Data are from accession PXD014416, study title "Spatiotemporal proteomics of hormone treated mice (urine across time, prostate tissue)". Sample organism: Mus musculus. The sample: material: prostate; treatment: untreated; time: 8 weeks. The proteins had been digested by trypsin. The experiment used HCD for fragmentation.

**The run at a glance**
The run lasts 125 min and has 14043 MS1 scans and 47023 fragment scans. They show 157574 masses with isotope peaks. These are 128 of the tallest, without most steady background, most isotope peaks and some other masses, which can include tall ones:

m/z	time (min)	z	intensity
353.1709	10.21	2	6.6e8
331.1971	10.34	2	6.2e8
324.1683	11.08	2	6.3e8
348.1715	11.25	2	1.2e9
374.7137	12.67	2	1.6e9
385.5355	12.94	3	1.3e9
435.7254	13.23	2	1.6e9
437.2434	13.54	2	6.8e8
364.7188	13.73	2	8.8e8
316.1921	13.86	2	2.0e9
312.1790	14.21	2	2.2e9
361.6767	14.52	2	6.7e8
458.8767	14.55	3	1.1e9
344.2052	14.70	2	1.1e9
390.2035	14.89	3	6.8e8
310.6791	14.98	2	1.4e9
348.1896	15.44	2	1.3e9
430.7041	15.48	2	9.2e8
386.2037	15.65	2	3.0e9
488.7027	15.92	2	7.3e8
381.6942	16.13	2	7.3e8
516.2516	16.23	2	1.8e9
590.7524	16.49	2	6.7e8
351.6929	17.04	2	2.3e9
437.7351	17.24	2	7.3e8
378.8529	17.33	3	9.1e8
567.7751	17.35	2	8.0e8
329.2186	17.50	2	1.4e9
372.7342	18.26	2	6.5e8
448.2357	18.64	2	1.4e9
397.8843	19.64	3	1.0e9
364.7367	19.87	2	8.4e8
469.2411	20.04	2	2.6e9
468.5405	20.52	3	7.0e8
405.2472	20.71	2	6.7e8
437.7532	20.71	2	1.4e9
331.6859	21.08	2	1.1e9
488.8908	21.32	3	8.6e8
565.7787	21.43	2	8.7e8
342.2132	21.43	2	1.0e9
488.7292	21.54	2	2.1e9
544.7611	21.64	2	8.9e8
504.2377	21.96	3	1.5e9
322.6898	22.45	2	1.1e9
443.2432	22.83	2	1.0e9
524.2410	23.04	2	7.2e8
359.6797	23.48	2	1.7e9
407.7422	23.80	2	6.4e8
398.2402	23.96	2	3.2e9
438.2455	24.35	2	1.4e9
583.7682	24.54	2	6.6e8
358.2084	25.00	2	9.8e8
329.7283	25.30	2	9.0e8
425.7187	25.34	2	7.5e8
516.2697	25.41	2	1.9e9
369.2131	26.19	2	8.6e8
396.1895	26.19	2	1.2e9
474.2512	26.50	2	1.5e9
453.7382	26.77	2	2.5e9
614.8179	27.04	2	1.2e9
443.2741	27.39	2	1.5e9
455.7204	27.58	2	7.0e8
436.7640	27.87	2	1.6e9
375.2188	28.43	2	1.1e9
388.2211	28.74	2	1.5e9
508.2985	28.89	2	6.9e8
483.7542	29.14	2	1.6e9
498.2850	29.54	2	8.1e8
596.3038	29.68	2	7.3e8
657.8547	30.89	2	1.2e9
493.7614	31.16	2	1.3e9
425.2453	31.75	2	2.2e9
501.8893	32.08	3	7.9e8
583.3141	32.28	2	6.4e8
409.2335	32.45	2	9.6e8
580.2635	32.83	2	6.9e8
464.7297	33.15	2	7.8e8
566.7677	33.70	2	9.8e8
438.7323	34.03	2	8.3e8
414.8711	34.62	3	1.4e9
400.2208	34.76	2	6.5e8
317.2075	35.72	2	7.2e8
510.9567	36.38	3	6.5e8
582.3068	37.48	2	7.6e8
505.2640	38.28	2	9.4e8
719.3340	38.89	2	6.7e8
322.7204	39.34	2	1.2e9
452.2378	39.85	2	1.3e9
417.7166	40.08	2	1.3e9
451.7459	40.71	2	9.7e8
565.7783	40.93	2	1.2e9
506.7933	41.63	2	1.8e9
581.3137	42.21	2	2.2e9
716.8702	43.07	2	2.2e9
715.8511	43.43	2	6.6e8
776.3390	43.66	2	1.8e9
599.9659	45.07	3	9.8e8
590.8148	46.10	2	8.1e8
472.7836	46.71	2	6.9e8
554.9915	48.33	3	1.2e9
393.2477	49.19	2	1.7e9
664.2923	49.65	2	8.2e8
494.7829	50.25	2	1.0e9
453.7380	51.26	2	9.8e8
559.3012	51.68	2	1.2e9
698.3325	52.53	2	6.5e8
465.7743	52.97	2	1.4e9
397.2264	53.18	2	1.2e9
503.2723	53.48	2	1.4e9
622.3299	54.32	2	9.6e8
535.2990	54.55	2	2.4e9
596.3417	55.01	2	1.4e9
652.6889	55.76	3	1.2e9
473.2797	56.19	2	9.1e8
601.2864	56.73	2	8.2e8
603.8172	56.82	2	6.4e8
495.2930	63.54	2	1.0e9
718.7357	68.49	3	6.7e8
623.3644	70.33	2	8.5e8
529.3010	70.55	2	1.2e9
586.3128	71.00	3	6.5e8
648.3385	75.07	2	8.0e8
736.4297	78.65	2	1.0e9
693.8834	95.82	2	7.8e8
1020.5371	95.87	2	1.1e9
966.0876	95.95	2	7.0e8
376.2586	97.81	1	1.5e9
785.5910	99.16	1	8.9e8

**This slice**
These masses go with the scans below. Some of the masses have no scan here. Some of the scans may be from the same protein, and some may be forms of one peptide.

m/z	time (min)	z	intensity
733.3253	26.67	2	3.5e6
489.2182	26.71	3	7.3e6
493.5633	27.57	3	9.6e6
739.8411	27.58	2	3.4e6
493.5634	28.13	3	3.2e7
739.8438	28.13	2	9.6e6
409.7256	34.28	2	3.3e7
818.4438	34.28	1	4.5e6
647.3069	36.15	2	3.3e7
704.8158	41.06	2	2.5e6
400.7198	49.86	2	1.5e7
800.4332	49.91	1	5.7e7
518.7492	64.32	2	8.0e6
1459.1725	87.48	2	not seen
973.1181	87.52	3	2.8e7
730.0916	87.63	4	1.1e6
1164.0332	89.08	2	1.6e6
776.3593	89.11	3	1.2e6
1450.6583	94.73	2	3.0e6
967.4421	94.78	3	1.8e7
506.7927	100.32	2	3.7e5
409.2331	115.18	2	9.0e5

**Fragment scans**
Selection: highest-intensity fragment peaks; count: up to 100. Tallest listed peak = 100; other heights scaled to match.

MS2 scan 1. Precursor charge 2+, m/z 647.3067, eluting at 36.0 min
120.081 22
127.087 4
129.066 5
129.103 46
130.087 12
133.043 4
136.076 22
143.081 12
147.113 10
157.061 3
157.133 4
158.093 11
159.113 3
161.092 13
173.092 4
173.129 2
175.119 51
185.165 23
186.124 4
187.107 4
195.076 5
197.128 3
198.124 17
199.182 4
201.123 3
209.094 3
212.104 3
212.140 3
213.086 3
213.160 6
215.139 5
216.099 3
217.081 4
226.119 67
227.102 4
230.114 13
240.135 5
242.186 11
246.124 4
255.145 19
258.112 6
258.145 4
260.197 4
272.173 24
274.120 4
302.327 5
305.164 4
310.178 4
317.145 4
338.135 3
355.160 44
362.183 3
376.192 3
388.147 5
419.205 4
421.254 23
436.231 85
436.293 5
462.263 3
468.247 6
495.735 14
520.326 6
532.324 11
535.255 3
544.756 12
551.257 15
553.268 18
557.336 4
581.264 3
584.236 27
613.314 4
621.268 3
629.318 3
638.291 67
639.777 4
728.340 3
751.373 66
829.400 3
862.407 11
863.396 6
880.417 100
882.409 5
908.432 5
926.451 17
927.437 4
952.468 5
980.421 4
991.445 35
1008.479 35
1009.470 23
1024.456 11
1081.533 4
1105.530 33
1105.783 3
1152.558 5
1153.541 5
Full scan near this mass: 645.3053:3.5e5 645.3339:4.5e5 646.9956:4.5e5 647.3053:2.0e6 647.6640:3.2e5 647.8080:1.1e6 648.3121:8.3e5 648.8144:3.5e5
Peak assignments:
175.119 y(1)
436.231 y(4)
551.257 y(5)
638.291 y(6)
751.373 y(7)
376.192 y(7) 2+
880.417 y(8)
1008.479 y(9)
1105.530 y(10)
553.268 y(10) 2+
158.093 y(1)-NH3
305.164 y(2)-NH3
362.183 y(3)-NH3
419.205 y(4)-NH3
621.268 y(6)-NH3
862.407 y(8)-H2O
863.396 y(8)-NH3
991.445 y(9)-NH3
495.735 y(9)-H2O 2+
544.756 y(10)-NH3 2+
161.092 a(2)
258.145 a(3)
173.129 IS-CO internal
198.124 PQ-CO internal
201.123 IS internal
226.119 PQ internal
355.160 PQE internal
468.247 PQEI internal
120.081 imm. F
Proposed peptide: STPQEISDGGFR, probability 99%

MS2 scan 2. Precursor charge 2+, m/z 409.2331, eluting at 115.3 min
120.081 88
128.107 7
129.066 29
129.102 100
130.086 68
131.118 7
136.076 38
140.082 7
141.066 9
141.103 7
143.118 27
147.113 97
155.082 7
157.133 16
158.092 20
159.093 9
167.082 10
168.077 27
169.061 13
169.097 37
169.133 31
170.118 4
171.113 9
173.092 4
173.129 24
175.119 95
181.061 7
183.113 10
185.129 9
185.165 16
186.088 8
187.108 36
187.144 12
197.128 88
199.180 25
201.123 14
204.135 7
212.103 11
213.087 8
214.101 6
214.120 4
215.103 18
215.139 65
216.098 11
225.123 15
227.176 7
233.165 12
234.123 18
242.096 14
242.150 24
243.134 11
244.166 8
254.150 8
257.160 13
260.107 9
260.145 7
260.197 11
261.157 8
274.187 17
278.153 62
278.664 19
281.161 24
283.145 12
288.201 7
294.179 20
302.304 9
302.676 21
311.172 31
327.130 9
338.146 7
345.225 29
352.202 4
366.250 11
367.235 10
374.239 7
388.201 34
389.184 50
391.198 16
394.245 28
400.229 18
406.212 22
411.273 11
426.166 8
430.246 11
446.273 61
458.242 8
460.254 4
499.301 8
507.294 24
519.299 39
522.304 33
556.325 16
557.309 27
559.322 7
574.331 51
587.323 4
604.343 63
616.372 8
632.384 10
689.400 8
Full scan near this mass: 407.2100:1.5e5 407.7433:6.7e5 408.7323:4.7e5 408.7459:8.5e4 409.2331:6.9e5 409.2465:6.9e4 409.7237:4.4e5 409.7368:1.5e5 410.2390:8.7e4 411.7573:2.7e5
Peak assignments:
147.113 y(1)
278.153 y(2)
406.212 y(3)
519.299 y(4)
632.384 y(5)
689.400 y(6)
186.088 b(2)
129.102 y(1)-H2O
130.086 y(1)-NH3
260.145 y(2)-H2O
388.201 y(3)-H2O
389.184 y(3)-NH3
168.077 b(2)-H2O
169.061 b(2)-NH3
281.161 b(3)-H2O
394.245 b(4)-H2O
522.304 b(5)-H2O
158.092 a(2)
400.229 prec-H2O 2+
Proposed peptide: QGLIQMK, probability 99%

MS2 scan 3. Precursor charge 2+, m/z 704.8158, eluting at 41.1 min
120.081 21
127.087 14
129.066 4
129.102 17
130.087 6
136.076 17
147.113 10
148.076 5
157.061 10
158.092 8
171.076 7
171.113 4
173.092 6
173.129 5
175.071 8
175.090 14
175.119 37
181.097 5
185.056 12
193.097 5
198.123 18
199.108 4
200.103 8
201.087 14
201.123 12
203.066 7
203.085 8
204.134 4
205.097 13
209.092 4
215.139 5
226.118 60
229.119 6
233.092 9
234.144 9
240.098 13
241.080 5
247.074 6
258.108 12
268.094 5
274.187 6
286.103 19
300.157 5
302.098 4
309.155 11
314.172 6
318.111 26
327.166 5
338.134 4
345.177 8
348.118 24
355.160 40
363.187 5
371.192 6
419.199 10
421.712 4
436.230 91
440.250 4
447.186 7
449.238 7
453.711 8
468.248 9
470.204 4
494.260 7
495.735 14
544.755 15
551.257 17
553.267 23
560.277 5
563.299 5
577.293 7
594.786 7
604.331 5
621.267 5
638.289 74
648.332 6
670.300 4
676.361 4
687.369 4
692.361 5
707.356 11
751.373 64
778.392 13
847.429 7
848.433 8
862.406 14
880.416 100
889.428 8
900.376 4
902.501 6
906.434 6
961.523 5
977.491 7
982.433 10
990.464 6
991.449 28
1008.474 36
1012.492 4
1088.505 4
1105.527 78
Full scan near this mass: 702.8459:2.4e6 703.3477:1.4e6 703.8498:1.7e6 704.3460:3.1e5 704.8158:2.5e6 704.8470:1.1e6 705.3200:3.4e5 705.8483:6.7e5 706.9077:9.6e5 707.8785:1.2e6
Relative to scan 1, the neutral mass is about 115.02 Da heavier. The peaks in common include that scan's y(4), y(5), y(6), y(7), y(8), y(9), y(10) and y(10) 2+.
Peak assignments:
175.119 y(1)
436.230 y(4)
551.257 y(5)
638.289 y(6)
751.373 y(7)
880.416 y(8)
1008.474 y(9)
1105.527 y(10)
553.267 y(10) 2+
203.066 b(2)
158.092 y(1)-NH3
621.267 y(6)-NH3
862.406 y(8)-H2O
990.464 y(9)-H2O
991.449 y(9)-NH3
495.735 y(9)-H2O 2+
1088.505 y(10)-NH3
544.755 y(10)-NH3 2+
594.786 y(11)-H2O 2+
185.056 b(2)-H2O
286.103 b(3)-H2O
175.071 a(2)
171.113 TP-CO internal
173.129 IS-CO internal
181.097 TP-H2O internal
198.123 PQ-CO internal
199.108 TP internal
201.123 IS internal
205.097 GF internal
226.118 PQ internal
240.098 QE-H2O internal
258.108 QE internal
309.155 TPQ-H2O internal
327.166 TPQ internal
355.160 PQE internal
371.192 QEI internal
468.248 PQEI internal
670.300 PQEISD internal
120.081 imm. F
Proposed peptide: DSTPQEISDGGFR, probability 99%

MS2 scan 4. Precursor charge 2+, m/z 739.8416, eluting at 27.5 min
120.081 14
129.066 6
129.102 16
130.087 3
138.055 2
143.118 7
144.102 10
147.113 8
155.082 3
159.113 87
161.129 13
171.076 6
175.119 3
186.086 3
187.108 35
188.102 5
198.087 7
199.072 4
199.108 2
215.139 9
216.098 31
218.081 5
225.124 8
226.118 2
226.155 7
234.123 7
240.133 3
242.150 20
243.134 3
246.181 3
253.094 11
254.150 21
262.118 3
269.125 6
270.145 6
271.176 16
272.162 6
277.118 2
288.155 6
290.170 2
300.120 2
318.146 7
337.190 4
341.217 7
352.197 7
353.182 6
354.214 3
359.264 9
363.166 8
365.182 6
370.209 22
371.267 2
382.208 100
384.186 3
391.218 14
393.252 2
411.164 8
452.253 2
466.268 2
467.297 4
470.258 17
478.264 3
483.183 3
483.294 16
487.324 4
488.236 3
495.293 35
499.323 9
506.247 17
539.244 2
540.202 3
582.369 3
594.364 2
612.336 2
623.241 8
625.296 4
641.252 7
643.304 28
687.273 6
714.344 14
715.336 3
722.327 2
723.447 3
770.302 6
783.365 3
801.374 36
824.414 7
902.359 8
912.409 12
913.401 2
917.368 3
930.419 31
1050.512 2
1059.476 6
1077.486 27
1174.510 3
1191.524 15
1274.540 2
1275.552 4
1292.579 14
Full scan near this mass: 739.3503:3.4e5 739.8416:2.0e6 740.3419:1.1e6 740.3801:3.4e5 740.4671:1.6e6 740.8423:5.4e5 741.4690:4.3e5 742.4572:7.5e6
Peak assignments:
147.113 y(1)
290.170 y(2)
391.218 y(3)
506.247 y(4)
643.304 y(5)
714.344 y(6)
801.374 y(7)
930.419 y(8)
1077.486 y(9)
539.244 y(9) 2+
1191.524 y(10)
1292.579 y(11)
187.108 b(2)
288.155 b(3)
129.102 y(1)-H2O
130.087 y(1)-NH3
272.162 y(2)-H2O
488.236 y(4)-H2O
625.296 y(5)-H2O
783.365 y(7)-H2O
912.409 y(8)-H2O
913.401 y(8)-NH3
1059.476 y(9)-H2O
1174.510 y(10)-NH3
1275.552 y(11)-NH3
270.145 b(3)-H2O
384.186 b(4)-H2O
159.113 a(2)
188.102 TN-CO internal
198.087 TN-H2O internal
216.098 TN internal
234.123 NF-CO internal
253.094 HD internal
262.118 NF internal
277.118 FE internal
363.166 TNF internal
411.164 SAHD internal
120.081 imm. F
Proposed peptide: SVTNFESAHDTE[Methyl]K, probability 85%

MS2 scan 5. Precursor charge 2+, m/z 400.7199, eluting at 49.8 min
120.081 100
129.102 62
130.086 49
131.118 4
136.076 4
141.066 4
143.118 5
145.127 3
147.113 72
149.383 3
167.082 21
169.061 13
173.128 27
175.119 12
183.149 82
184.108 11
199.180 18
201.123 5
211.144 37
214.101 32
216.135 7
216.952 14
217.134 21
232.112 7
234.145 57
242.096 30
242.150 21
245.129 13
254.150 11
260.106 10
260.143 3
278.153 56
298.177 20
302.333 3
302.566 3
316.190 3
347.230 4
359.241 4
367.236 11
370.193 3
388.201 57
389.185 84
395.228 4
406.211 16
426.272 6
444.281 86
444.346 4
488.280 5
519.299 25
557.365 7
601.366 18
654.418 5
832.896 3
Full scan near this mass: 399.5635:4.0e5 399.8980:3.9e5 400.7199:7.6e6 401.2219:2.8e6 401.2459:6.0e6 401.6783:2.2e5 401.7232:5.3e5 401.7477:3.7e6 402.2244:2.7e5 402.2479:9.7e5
Compared with scan 2, this peptide measures about 17.03 Da lighter. The peaks in common include that scan's y(1), y(2), y(3) and y(4). Moved by the same mass: that scan's b(2) to 169.061.
Peak assignments:
147.113 y(1)
278.153 y(2)
406.211 y(3)
519.299 y(4)
169.061 b(2)
395.228 b(4)
129.102 y(1)-H2O
130.086 y(1)-NH3
260.143 y(2)-H2O
388.201 y(3)-H2O
389.185 y(3)-NH3
141.066 a(2)
254.150 a(3)
367.236 a(4)
Proposed peptide: [Gln->pyro-Glu]-QGLIQMK, probability 99%
Further peaks fit a co-eluting peptide: FPIPISK, 2+, precursor 401.25. Ions: y(2) 234.145, b(2) 245.129, y(3) 347.230, y(4) 444.281, y(5) 557.365, y(6) 654.418

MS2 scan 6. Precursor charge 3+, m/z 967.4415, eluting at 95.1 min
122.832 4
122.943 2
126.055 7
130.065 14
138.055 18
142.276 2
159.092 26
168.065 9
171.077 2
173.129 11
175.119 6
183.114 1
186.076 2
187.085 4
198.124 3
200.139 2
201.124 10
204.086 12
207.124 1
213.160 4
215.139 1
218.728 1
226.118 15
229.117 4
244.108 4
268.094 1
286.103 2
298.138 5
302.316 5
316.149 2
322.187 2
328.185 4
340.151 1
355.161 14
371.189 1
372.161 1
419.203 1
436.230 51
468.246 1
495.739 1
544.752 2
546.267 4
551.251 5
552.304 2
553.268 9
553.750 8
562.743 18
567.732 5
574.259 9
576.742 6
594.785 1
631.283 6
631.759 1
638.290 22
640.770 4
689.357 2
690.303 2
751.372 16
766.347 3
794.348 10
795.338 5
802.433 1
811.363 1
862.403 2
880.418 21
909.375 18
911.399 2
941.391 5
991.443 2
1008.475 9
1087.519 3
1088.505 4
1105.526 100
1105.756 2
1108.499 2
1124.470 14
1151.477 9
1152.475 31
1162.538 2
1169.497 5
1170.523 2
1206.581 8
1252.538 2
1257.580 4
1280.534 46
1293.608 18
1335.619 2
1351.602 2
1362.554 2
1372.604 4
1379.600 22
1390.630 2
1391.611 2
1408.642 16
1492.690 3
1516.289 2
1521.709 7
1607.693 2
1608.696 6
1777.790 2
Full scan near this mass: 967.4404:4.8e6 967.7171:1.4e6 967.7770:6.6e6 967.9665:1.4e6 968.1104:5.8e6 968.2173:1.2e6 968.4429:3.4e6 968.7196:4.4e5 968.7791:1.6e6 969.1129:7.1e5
Relative to scan 3, this peptide measures about 1491.69 Da heavier. The peaks in common include scan 3's y(4), y(5), y(6), y(7), y(8), y(9), y(10) and y(10) 2+.
Peak assignments:
175.119 y(1)
322.187 y(2)
436.230 y(4)
551.251 y(5)
638.290 y(6)
751.372 y(7)
880.418 y(8)
1008.475 y(9)
1105.526 y(10)
553.268 y(10) 2+
1206.581 y(11)
1293.608 y(12)
1408.642 y(13)
1521.709 y(14)
340.151 b(3)
574.259 b(5)
631.283 b(6)
316.149 b(6) 2+
794.348 b(7)
909.375 b(8)
1152.475 b(10)
576.742 b(10) 2+
1280.534 b(11)
640.770 b(11) 2+
1379.600 b(12)
690.303 b(12) 2+
1492.690 b(13)
419.203 y(4)-NH3
862.403 y(8)-H2O
991.443 y(9)-NH3
495.739 y(9)-H2O 2+
1087.519 y(10)-H2O
1088.505 y(10)-NH3
544.752 y(10)-NH3 2+
594.785 y(11)-H2O 2+
1390.630 y(13)-H2O
1391.611 y(13)-NH3
567.732 b(10)-H2O 2+
631.759 b(11)-H2O 2+
1777.790 b(16)-H2O
546.267 a(5)
766.347 a(7)
1252.538 a(11)
1351.602 a(12)
173.129 IS-CO internal
183.114 IS-H2O internal
198.124 PQ-CO internal
201.124 IS internal
213.160 VL internal
226.118 PQ internal
229.117 DL internal
244.108 GW internal
328.185 VLD internal
355.161 PQE internal
468.246 PQEI internal
159.092 imm. W
Proposed peptide: [Gln->pyro-Glu]-QDLPHGYDGWQVLDSTPQEISDGGFR, probability 99%

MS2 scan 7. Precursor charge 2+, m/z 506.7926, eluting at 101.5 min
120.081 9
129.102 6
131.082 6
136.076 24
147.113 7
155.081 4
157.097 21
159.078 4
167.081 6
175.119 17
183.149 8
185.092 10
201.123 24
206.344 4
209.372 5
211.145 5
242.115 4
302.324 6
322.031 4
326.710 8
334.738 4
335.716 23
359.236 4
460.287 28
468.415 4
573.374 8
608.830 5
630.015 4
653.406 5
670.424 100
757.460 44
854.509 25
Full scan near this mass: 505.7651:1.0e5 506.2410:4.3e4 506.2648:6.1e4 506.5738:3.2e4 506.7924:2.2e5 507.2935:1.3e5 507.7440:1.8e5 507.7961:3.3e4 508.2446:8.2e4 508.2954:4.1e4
Peak assignments:
175.119 y(1)
359.236 y(3)
460.287 y(4)
573.374 y(5)
670.424 y(6)
335.716 y(6) 2+
757.460 y(7)
854.509 y(8)
159.078 b(2)
326.710 y(6)-H2O 2+
131.082 a(2)
155.081 GP internal
157.097 PS-CO internal
167.081 PS-H2O internal
183.149 PL-CO internal
185.092 PS internal
211.145 PL internal
242.115 GPS internal
Proposed peptide: TGPSPLTAIR, probability 99%

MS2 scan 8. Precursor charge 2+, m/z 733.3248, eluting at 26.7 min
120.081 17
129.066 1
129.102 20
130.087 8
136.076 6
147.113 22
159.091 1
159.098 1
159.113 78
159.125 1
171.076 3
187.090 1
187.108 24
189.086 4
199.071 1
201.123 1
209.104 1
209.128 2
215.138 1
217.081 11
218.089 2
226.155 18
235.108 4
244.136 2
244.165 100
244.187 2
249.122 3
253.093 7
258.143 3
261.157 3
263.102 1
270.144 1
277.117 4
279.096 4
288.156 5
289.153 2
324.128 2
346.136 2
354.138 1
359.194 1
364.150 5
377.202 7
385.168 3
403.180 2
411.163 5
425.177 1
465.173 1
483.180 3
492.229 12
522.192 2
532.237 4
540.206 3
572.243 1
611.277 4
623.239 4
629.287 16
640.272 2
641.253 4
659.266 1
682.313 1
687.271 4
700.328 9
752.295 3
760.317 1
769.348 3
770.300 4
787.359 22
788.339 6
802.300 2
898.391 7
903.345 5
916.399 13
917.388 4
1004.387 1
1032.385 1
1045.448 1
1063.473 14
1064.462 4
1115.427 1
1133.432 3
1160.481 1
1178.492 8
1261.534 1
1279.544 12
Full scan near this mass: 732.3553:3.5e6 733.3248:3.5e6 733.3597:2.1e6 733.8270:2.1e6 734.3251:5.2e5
Compared with scan 4, the neutral mass is about 13.03 Da lighter. The peaks in common include that scan's b(2), b(3) and y(1). Moved by the same mass: that scan's y(10) to 1178.492, y(11) to 1279.544.
Peak assignments:
147.113 y(1)
377.202 y(3)
492.229 y(4)
629.287 y(5)
700.328 y(6)
787.359 y(7)
916.399 y(8)
1063.473 y(9)
532.237 y(9) 2+
1178.492 y(10)
1279.544 y(11)
640.272 y(11) 2+
187.108 b(2)
288.156 b(3)
403.180 b(4)
129.102 y(1)-H2O
130.087 y(1)-NH3
258.143 y(2)-H2O
359.194 y(3)-H2O
611.277 y(5)-H2O
682.313 y(6)-H2O
769.348 y(7)-H2O
898.391 y(8)-H2O
1045.448 y(9)-H2O
1160.481 y(10)-H2O
1261.534 y(11)-H2O
270.144 b(3)-H2O
385.168 b(4)-H2O
159.113 a(2)
189.086 TN[Deamidated]-CO internal
199.071 TN[Deamidated]-H2O internal
201.123 VT internal
209.104 AH internal
217.081 TN[Deamidated] internal
235.108 N[Deamidated]F-CO internal
249.122 FE-CO internal
253.093 HD internal
263.102 N[Deamidated]F internal
277.117 FE internal
324.128 AHD internal
346.136 TN[Deamidated]F-H2O internal
354.138 HDT internal
364.150 TN[Deamidated]F internal
411.163 SAHD internal
425.177 ESAH internal
483.180 HDTE internal
120.081 imm. F
Proposed peptide: SVTN[Deamidated]FESAHDTEK, probability 99%

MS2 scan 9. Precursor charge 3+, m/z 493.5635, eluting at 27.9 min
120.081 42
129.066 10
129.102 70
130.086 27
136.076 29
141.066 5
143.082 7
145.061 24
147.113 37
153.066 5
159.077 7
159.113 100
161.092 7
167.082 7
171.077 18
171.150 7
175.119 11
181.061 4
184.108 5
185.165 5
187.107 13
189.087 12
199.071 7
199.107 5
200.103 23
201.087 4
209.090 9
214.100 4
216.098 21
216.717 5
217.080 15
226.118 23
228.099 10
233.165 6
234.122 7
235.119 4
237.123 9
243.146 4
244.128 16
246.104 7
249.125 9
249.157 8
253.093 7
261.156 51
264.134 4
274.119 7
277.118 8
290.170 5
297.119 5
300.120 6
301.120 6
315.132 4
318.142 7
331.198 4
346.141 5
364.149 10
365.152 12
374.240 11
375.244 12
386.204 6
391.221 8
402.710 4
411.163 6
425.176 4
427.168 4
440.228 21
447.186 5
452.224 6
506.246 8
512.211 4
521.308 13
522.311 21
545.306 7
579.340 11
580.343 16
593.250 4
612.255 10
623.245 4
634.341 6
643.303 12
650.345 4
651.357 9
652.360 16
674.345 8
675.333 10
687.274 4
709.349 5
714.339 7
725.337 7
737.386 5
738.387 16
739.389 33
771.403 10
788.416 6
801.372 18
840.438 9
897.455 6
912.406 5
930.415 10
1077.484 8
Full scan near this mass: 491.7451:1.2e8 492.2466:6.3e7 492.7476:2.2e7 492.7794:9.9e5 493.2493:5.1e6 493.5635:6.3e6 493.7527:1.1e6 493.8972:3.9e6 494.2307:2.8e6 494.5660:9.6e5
Same neutral mass as scan 4, at another charge and at about the same time. Recurring here: scan 4's y(2), y(3), y(4), y(5), y(6), y(7), y(8) and y(9).
Peak assignments:
147.113 y(1)
290.170 y(2)
391.221 y(3)
506.246 y(4)
643.303 y(5)
714.339 y(6)
801.372 y(7)
930.415 y(8)
1077.484 y(9)
187.107 b(2)
129.102 y(1)-H2O
130.086 y(1)-NH3
912.406 y(8)-H2O
159.113 a(2)
346.141 FES-H2O internal
364.149 FES internal
411.163 SAHD internal
425.176 ESAH internal
120.081 imm. F
Proposed peptide: SVTNFESAHDTE[Methyl]K, probability 90%

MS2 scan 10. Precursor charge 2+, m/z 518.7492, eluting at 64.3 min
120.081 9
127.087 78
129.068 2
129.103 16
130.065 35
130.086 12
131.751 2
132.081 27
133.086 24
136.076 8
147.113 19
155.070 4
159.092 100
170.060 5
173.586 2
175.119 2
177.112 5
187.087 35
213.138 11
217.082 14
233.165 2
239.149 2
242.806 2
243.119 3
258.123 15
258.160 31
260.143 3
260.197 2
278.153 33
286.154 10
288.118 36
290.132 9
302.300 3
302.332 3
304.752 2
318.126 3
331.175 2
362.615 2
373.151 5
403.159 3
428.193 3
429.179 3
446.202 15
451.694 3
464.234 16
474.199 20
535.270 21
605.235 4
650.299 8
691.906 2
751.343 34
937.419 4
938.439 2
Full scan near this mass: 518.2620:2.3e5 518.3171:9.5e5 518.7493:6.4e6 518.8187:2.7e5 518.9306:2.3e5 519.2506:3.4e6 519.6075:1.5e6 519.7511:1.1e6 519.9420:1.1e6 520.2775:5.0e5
Peak assignments:
147.113 y(1)
278.153 y(2)
464.234 y(3)
535.270 y(4)
650.299 y(5)
751.343 y(6)
937.419 y(7)
286.154 b(2)
129.103 y(1)-H2O
130.086 y(1)-NH3
260.143 y(2)-H2O
258.160 a(2)
217.082 TD internal
258.123 AW internal
288.118 TDA internal
290.132 WM-CO internal
318.126 WM internal
373.151 DAW internal
403.159 WTD internal
474.199 WTDA internal
159.092 imm. W
Proposed peptide: VWTDAWMK, probability 99%

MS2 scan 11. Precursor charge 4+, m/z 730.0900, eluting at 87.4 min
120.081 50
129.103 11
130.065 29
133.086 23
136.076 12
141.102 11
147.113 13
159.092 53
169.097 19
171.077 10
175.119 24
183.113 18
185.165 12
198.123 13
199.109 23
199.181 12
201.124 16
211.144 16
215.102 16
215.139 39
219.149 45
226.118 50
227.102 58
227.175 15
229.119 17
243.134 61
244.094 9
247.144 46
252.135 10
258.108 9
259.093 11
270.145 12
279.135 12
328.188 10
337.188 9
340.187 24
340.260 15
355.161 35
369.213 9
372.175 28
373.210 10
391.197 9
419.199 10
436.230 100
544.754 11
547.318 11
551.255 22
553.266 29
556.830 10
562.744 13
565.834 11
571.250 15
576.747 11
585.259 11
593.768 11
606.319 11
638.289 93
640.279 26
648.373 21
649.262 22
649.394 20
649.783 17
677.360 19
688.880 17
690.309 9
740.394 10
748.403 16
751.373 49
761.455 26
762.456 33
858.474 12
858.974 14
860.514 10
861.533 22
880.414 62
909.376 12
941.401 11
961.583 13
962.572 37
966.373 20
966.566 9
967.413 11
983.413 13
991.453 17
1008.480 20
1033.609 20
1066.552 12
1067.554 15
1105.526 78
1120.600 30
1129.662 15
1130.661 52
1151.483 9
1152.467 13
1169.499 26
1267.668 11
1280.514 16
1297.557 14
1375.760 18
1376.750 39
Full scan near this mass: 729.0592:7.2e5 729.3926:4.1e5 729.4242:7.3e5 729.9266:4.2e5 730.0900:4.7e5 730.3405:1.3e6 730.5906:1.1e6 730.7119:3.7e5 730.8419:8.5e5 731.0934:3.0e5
Compared with scan 6, this peptide measures about 17.03 Da heavier. Recurring here: scan 6's y(4), y(5), y(6), y(7), y(8), y(9), y(10) and y(10) 2+. Moved by the same mass, divided by the ion's charge: scan 6's b(10) to 1169.499, b(10) 2+ to 585.259, b(11) to 1297.557.
Peak assignments:
175.119 y(1)
436.230 y(4)
551.255 y(5)
638.289 y(6)
751.373 y(7)
880.414 y(8)
1008.480 y(9)
1105.526 y(10)
553.266 y(10) 2+
244.094 b(2)
983.413 b(9)
1169.499 b(10)
585.259 b(10) 2+
1297.557 b(11)
419.199 y(4)-NH3
991.453 y(9)-NH3
544.754 y(10)-NH3 2+
909.376 b(8)-NH3
1151.483 b(10)-H2O
1152.467 b(10)-NH3
640.279 b(11)-H2O 2+
690.309 b(12)-NH3 2+
328.188 VLD internal
355.161 PQE internal
120.081 imm. F
136.076 imm. Y
159.092 imm. W
Proposed peptide: QDLPHGYDGWQVLDSTPQEISDGGFR, probability 90%

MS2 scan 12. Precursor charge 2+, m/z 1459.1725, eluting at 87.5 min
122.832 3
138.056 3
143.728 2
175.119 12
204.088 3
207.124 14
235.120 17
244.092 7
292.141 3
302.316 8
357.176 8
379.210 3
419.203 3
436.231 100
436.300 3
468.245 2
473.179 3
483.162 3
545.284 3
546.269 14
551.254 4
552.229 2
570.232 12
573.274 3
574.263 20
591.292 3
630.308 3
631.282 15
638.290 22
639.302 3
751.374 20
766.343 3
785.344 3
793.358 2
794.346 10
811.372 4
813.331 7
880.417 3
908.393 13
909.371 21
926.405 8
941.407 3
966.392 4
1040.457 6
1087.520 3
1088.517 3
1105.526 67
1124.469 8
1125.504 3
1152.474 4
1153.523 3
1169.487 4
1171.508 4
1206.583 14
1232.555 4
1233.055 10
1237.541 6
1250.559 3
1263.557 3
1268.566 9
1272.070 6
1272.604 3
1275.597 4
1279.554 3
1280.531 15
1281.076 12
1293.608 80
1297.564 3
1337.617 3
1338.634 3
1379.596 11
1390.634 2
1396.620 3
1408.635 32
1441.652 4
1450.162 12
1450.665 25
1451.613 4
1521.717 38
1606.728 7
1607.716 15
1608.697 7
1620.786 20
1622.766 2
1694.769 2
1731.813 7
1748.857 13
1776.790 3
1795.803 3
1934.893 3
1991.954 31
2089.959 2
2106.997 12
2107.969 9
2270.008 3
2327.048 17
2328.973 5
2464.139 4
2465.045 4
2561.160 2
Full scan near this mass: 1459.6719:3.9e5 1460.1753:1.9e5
Same neutral mass as scan 11, at another charge and at about the same time. The peaks in common include that scan's b(11), y(1), y(4), y(5), y(6), y(7), y(8) and y(10).
Peak assignments:
175.119 y(1)
379.210 y(3)
436.231 y(4)
551.254 y(5)
638.290 y(6)
751.374 y(7)
880.417 y(8)
1105.526 y(10)
1206.583 y(11)
1293.608 y(12)
1408.635 y(13)
1521.717 y(14)
1620.786 y(15)
1748.857 y(16)
1934.893 y(17)
1991.954 y(18)
2106.997 y(19)
2270.008 y(20)
2327.048 y(21)
2464.139 y(22)
1232.555 y(22) 2+
2561.160 y(23)
1281.076 y(23) 2+
1337.617 y(24) 2+
244.092 b(2)
357.176 b(3)
591.292 b(5)
811.372 b(7)
926.405 b(8)
1169.487 b(10)
1297.564 b(11)
1396.620 b(12)
419.203 y(4)-NH3
1087.520 y(10)-H2O
1088.517 y(10)-NH3
1275.597 y(12)-H2O
1390.634 y(13)-H2O
1731.813 y(16)-NH3
2089.959 y(19)-NH3
1272.070 y(23)-H2O 2+
573.274 b(5)-H2O
574.263 b(5)-NH3
630.308 b(6)-H2O
631.282 b(6)-NH3
793.358 b(7)-H2O
794.346 b(7)-NH3
908.393 b(8)-H2O
909.371 b(8)-NH3
966.392 b(9)-NH3
1152.474 b(10)-NH3
1279.554 b(11)-H2O
1280.531 b(11)-NH3
1379.596 b(12)-NH3
1606.728 b(14)-H2O
1607.716 b(14)-NH3
1694.769 b(15)-NH3
1795.803 b(16)-NH3
2465.045 b(22)-NH3
1233.055 b(22)-NH3 2+
1450.162 prec-H2O 2+
1450.665 prec-NH3 2+
207.124 PH-CO internal
235.120 PH internal
292.141 PHG internal
468.245 PQEI internal
473.179 HGYD internal
570.232 PHGYD internal
Proposed peptide: QDLPHGYDGWQVLDSTPQEISDGGFR, probability 99%

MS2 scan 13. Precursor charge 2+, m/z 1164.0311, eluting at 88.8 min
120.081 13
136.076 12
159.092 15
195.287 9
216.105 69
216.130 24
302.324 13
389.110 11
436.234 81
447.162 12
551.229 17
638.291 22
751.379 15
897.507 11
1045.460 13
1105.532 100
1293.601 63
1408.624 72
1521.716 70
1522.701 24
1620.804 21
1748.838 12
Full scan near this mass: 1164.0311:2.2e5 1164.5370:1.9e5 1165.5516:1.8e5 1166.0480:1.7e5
Relative to scan 12, the neutral mass is about 590.28 Da lighter. Shared peaks include scan 12's y(6), y(7), y(10), y(12), y(13), y(14), y(15) and y(16).
Peak assignments:
436.234 y(4)
638.291 y(6)
751.379 y(7)
1105.532 y(10)
1293.601 y(12)
1408.624 y(13)
1521.716 y(14)
1620.804 y(15)
1748.838 y(16)
1045.460 y(19)-NH3 2+
120.081 imm. F
136.076 imm. Y
159.092 imm. W
Proposed peptide: GYDGWQVLDSTPQEISDGGFR, probability 90%

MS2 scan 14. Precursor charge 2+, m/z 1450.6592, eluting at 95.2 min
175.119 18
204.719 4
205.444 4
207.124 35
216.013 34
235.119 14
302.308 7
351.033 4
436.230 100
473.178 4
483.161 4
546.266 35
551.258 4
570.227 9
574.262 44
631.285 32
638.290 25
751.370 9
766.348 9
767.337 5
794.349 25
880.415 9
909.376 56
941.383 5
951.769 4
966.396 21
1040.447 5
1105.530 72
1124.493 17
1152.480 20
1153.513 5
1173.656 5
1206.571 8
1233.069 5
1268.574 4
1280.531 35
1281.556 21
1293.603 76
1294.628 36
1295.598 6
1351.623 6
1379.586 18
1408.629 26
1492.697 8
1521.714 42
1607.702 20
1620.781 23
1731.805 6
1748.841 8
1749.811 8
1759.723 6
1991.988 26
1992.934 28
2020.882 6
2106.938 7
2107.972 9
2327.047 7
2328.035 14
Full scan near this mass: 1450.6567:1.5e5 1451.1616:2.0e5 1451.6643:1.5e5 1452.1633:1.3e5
Same neutral mass as scan 6, at another charge and at about the same time. Shared peaks include that scan's y(6), y(7), y(8), y(10), y(11), y(12), y(13) and y(14).
Peak assignments:
175.119 y(1)
436.230 y(4)
551.258 y(5)
638.290 y(6)
751.370 y(7)
880.415 y(8)
1105.530 y(10)
1206.571 y(11)
1293.603 y(12)
1408.629 y(13)
1521.714 y(14)
1620.781 y(15)
1748.841 y(16)
2106.938 y(19)
2327.047 y(21)
574.262 b(5)
631.285 b(6)
794.349 b(7)
909.376 b(8)
966.396 b(9)
1152.480 b(10)
1280.531 b(11)
1379.586 b(12)
1492.697 b(13)
1607.702 b(14)
2020.882 b(18)
1233.069 b(22) 2+
1731.805 y(16)-NH3
1281.556 b(24)-NH3 2+
546.266 a(5)
766.348 a(7)
207.124 PH-CO internal
235.119 PH internal
473.178 HGYD internal
570.227 PHGYD internal
2328.035 y(21) M+1
Proposed peptide: [Gln->pyro-Glu]-QDLPHGYDGWQVLDSTPQEISDGGFR, probability 99%

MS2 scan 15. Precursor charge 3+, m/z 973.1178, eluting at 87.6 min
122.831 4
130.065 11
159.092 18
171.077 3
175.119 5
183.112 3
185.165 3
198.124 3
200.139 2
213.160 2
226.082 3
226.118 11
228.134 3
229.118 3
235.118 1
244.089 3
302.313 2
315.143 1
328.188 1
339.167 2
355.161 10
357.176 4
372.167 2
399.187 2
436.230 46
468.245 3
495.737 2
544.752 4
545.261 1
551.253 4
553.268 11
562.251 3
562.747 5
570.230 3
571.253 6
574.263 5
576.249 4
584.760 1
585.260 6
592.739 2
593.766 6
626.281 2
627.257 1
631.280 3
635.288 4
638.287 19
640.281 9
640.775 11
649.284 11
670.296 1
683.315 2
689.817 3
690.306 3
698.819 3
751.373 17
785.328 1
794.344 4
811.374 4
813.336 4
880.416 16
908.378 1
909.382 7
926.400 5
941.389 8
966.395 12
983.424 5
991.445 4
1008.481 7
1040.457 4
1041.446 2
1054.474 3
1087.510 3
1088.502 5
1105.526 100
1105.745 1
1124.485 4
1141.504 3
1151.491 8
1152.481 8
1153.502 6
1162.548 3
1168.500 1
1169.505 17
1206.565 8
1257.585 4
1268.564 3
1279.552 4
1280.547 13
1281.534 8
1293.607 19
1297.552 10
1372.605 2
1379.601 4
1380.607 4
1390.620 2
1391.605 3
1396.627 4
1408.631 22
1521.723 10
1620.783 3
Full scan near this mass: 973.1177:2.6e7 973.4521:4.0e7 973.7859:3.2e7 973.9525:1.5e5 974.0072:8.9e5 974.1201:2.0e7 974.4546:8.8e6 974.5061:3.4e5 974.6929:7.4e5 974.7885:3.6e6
The same neutral mass as scan 11, at another charge and at about the same time. Recurring here: that scan's y(4), y(5), y(6), y(7), y(8), y(9), y(10) and y(10) 2+.
Peak assignments:
175.119 y(1)
436.230 y(4)
551.253 y(5)
638.287 y(6)
751.373 y(7)
880.416 y(8)
1008.481 y(9)
1105.526 y(10)
553.268 y(10) 2+
1206.565 y(11)
1293.607 y(12)
1408.631 y(13)
1521.723 y(14)
1620.783 y(15)
244.089 b(2)
357.176 b(3)
811.374 b(7)
926.400 b(8)
983.424 b(9)
1169.505 b(10)
585.260 b(10) 2+
1297.552 b(11)
649.284 b(11) 2+
1396.627 b(12)
698.819 b(12) 2+
991.445 y(9)-NH3
495.737 y(9)-H2O 2+
1087.510 y(10)-H2O
1088.502 y(10)-NH3
544.752 y(10)-NH3 2+
1390.620 y(13)-H2O
1391.605 y(13)-NH3
226.082 b(2)-H2O
339.167 b(3)-H2O
574.263 b(5)-NH3
631.280 b(6)-NH3
794.344 b(7)-NH3
908.378 b(8)-H2O
909.382 b(8)-NH3
966.395 b(9)-NH3
1151.491 b(10)-H2O
1152.481 b(10)-NH3
576.249 b(10)-H2O 2+
1279.552 b(11)-H2O
1280.547 b(11)-NH3
640.281 b(11)-H2O 2+
640.775 b(11)-NH3 2+
1379.601 b(12)-NH3
689.817 b(12)-H2O 2+
690.306 b(12)-NH3 2+
1141.504 a(10)
185.165 VL-CO internal
198.124 PQ-CO internal
200.139 QV-CO internal
213.160 VL internal
226.118 PQ internal
228.134 QV internal
229.118 DL internal
235.118 PH internal
315.143 WQ internal
328.188 VLD internal
355.161 PQE internal
372.167 GWQ internal
468.245 PQEI internal
570.230 PHGYD internal
159.092 imm. W
1380.607 b(12)-NH3 M+1
Proposed peptide: QDLPHGYDGWQVLDSTPQEISDGGFR, probability 99%

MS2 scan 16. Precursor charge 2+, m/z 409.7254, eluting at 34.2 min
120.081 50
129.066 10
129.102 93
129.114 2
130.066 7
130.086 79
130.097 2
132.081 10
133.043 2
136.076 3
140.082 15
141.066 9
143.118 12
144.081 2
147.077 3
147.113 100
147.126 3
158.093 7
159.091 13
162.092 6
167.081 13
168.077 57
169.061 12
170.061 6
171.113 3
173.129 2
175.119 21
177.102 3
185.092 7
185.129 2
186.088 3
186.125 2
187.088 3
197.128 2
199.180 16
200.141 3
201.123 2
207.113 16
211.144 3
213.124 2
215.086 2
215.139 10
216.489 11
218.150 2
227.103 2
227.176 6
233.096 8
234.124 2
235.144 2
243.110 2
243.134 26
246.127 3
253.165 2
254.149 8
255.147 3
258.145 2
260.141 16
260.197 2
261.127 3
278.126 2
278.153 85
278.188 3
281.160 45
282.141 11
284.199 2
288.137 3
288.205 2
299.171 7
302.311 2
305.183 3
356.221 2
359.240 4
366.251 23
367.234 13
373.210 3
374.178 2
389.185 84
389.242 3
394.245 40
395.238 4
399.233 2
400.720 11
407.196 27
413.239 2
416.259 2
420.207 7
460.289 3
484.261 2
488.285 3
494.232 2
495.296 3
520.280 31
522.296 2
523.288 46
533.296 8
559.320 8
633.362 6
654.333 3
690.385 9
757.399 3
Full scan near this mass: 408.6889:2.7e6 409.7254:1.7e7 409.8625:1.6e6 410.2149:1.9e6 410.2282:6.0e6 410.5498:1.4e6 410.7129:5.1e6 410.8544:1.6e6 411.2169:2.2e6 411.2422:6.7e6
Against scan 2, this peptide measures about 0.98 Da heavier. Recurring here: scan 2's b(2), y(1) and y(2). Shifted by that mass: scan 2's y(3) to 407.196, y(4) to 520.280, y(5) to 633.362, y(6) to 690.385.
Peak assignments:
147.113 y(1)
278.153 y(2)
407.196 y(3)
520.280 y(4)
633.362 y(5)
690.385 y(6)
186.088 b(2)
299.171 b(3)
129.102 y(1)-H2O
130.086 y(1)-NH3
260.141 y(2)-H2O
261.127 y(2)-NH3
389.185 y(3)-H2O
168.077 b(2)-H2O
169.061 b(2)-NH3
281.160 b(3)-H2O
282.141 b(3)-NH3
394.245 b(4)-H2O
523.288 b(5)-H2O
654.333 b(6)-H2O
158.093 a(2)
400.720 prec-H2O 2+
143.118 GL-CO internal
171.113 GL internal
199.180 LI-CO internal
215.139 IQ[Deamidated]-CO internal
227.176 LI internal
243.134 IQ[Deamidated] internal
284.199 GLI internal
413.239 GLIQ[Deamidated] internal
Proposed peptide: QGLIQ[Deamidated]MK, probability 99%

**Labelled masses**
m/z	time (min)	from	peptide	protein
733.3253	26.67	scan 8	SVTN[Deamidated]FESAHDTEK	Tgm4
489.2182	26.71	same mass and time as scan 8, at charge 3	SVTN[Deamidated]FESAHDTEK	Tgm4
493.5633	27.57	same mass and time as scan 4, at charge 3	SVTNFESAHDTE[Methyl]K	Tgm4
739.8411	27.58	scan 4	SVTNFESAHDTE[Methyl]K	Tgm4
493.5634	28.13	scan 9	SVTNFESAHDTE[Methyl]K	Tgm4
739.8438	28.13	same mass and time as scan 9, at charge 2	SVTNFESAHDTE[Methyl]K	Tgm4
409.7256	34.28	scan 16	QGLIQ[Deamidated]MK	Tgm4
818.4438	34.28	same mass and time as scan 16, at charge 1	QGLIQ[Deamidated]MK	Tgm4
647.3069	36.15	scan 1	STPQEISDGGFR	Tgm4
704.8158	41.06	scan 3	DSTPQEISDGGFR	Tgm4
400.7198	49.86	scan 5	[Gln->pyro-Glu]-QGLIQMK	Tgm4
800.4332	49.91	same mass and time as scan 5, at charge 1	[Gln->pyro-Glu]-QGLIQMK	Tgm4
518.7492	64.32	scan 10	VWTDAWMK	Tgm4
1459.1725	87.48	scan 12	QDLPHGYDGWQVLDSTPQEISDGGFR	Tgm4
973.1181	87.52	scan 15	QDLPHGYDGWQVLDSTPQEISDGGFR	Tgm4
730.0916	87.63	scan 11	QDLPHGYDGWQVLDSTPQEISDGGFR	Tgm4
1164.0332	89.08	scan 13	GYDGWQVLDSTPQEISDGGFR	Tgm4
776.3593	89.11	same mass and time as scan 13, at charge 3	GYDGWQVLDSTPQEISDGGFR	Tgm4
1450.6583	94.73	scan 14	[Gln->pyro-Glu]-QDLPHGYDGWQVLDSTPQEISDGGFR	Tgm4
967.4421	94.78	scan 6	[Gln->pyro-Glu]-QDLPHGYDGWQVLDSTPQEISDGGFR	Tgm4
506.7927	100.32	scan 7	TGPSPLTAIR	Tgm4
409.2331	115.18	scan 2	QGLIQMK	Tgm4

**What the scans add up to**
- Scans 1, 2, 3, 4, 5, 6, 7, 8, 9, 10, 11, 12, 13, 14, 15 and 16: 8 peptides of Protein-glutamine gamma-glutamyltransferase 4 (Tgm4, Q8BZH1). These scans cover residues 275-287, 315-322 and 324-366 of its 670 residues.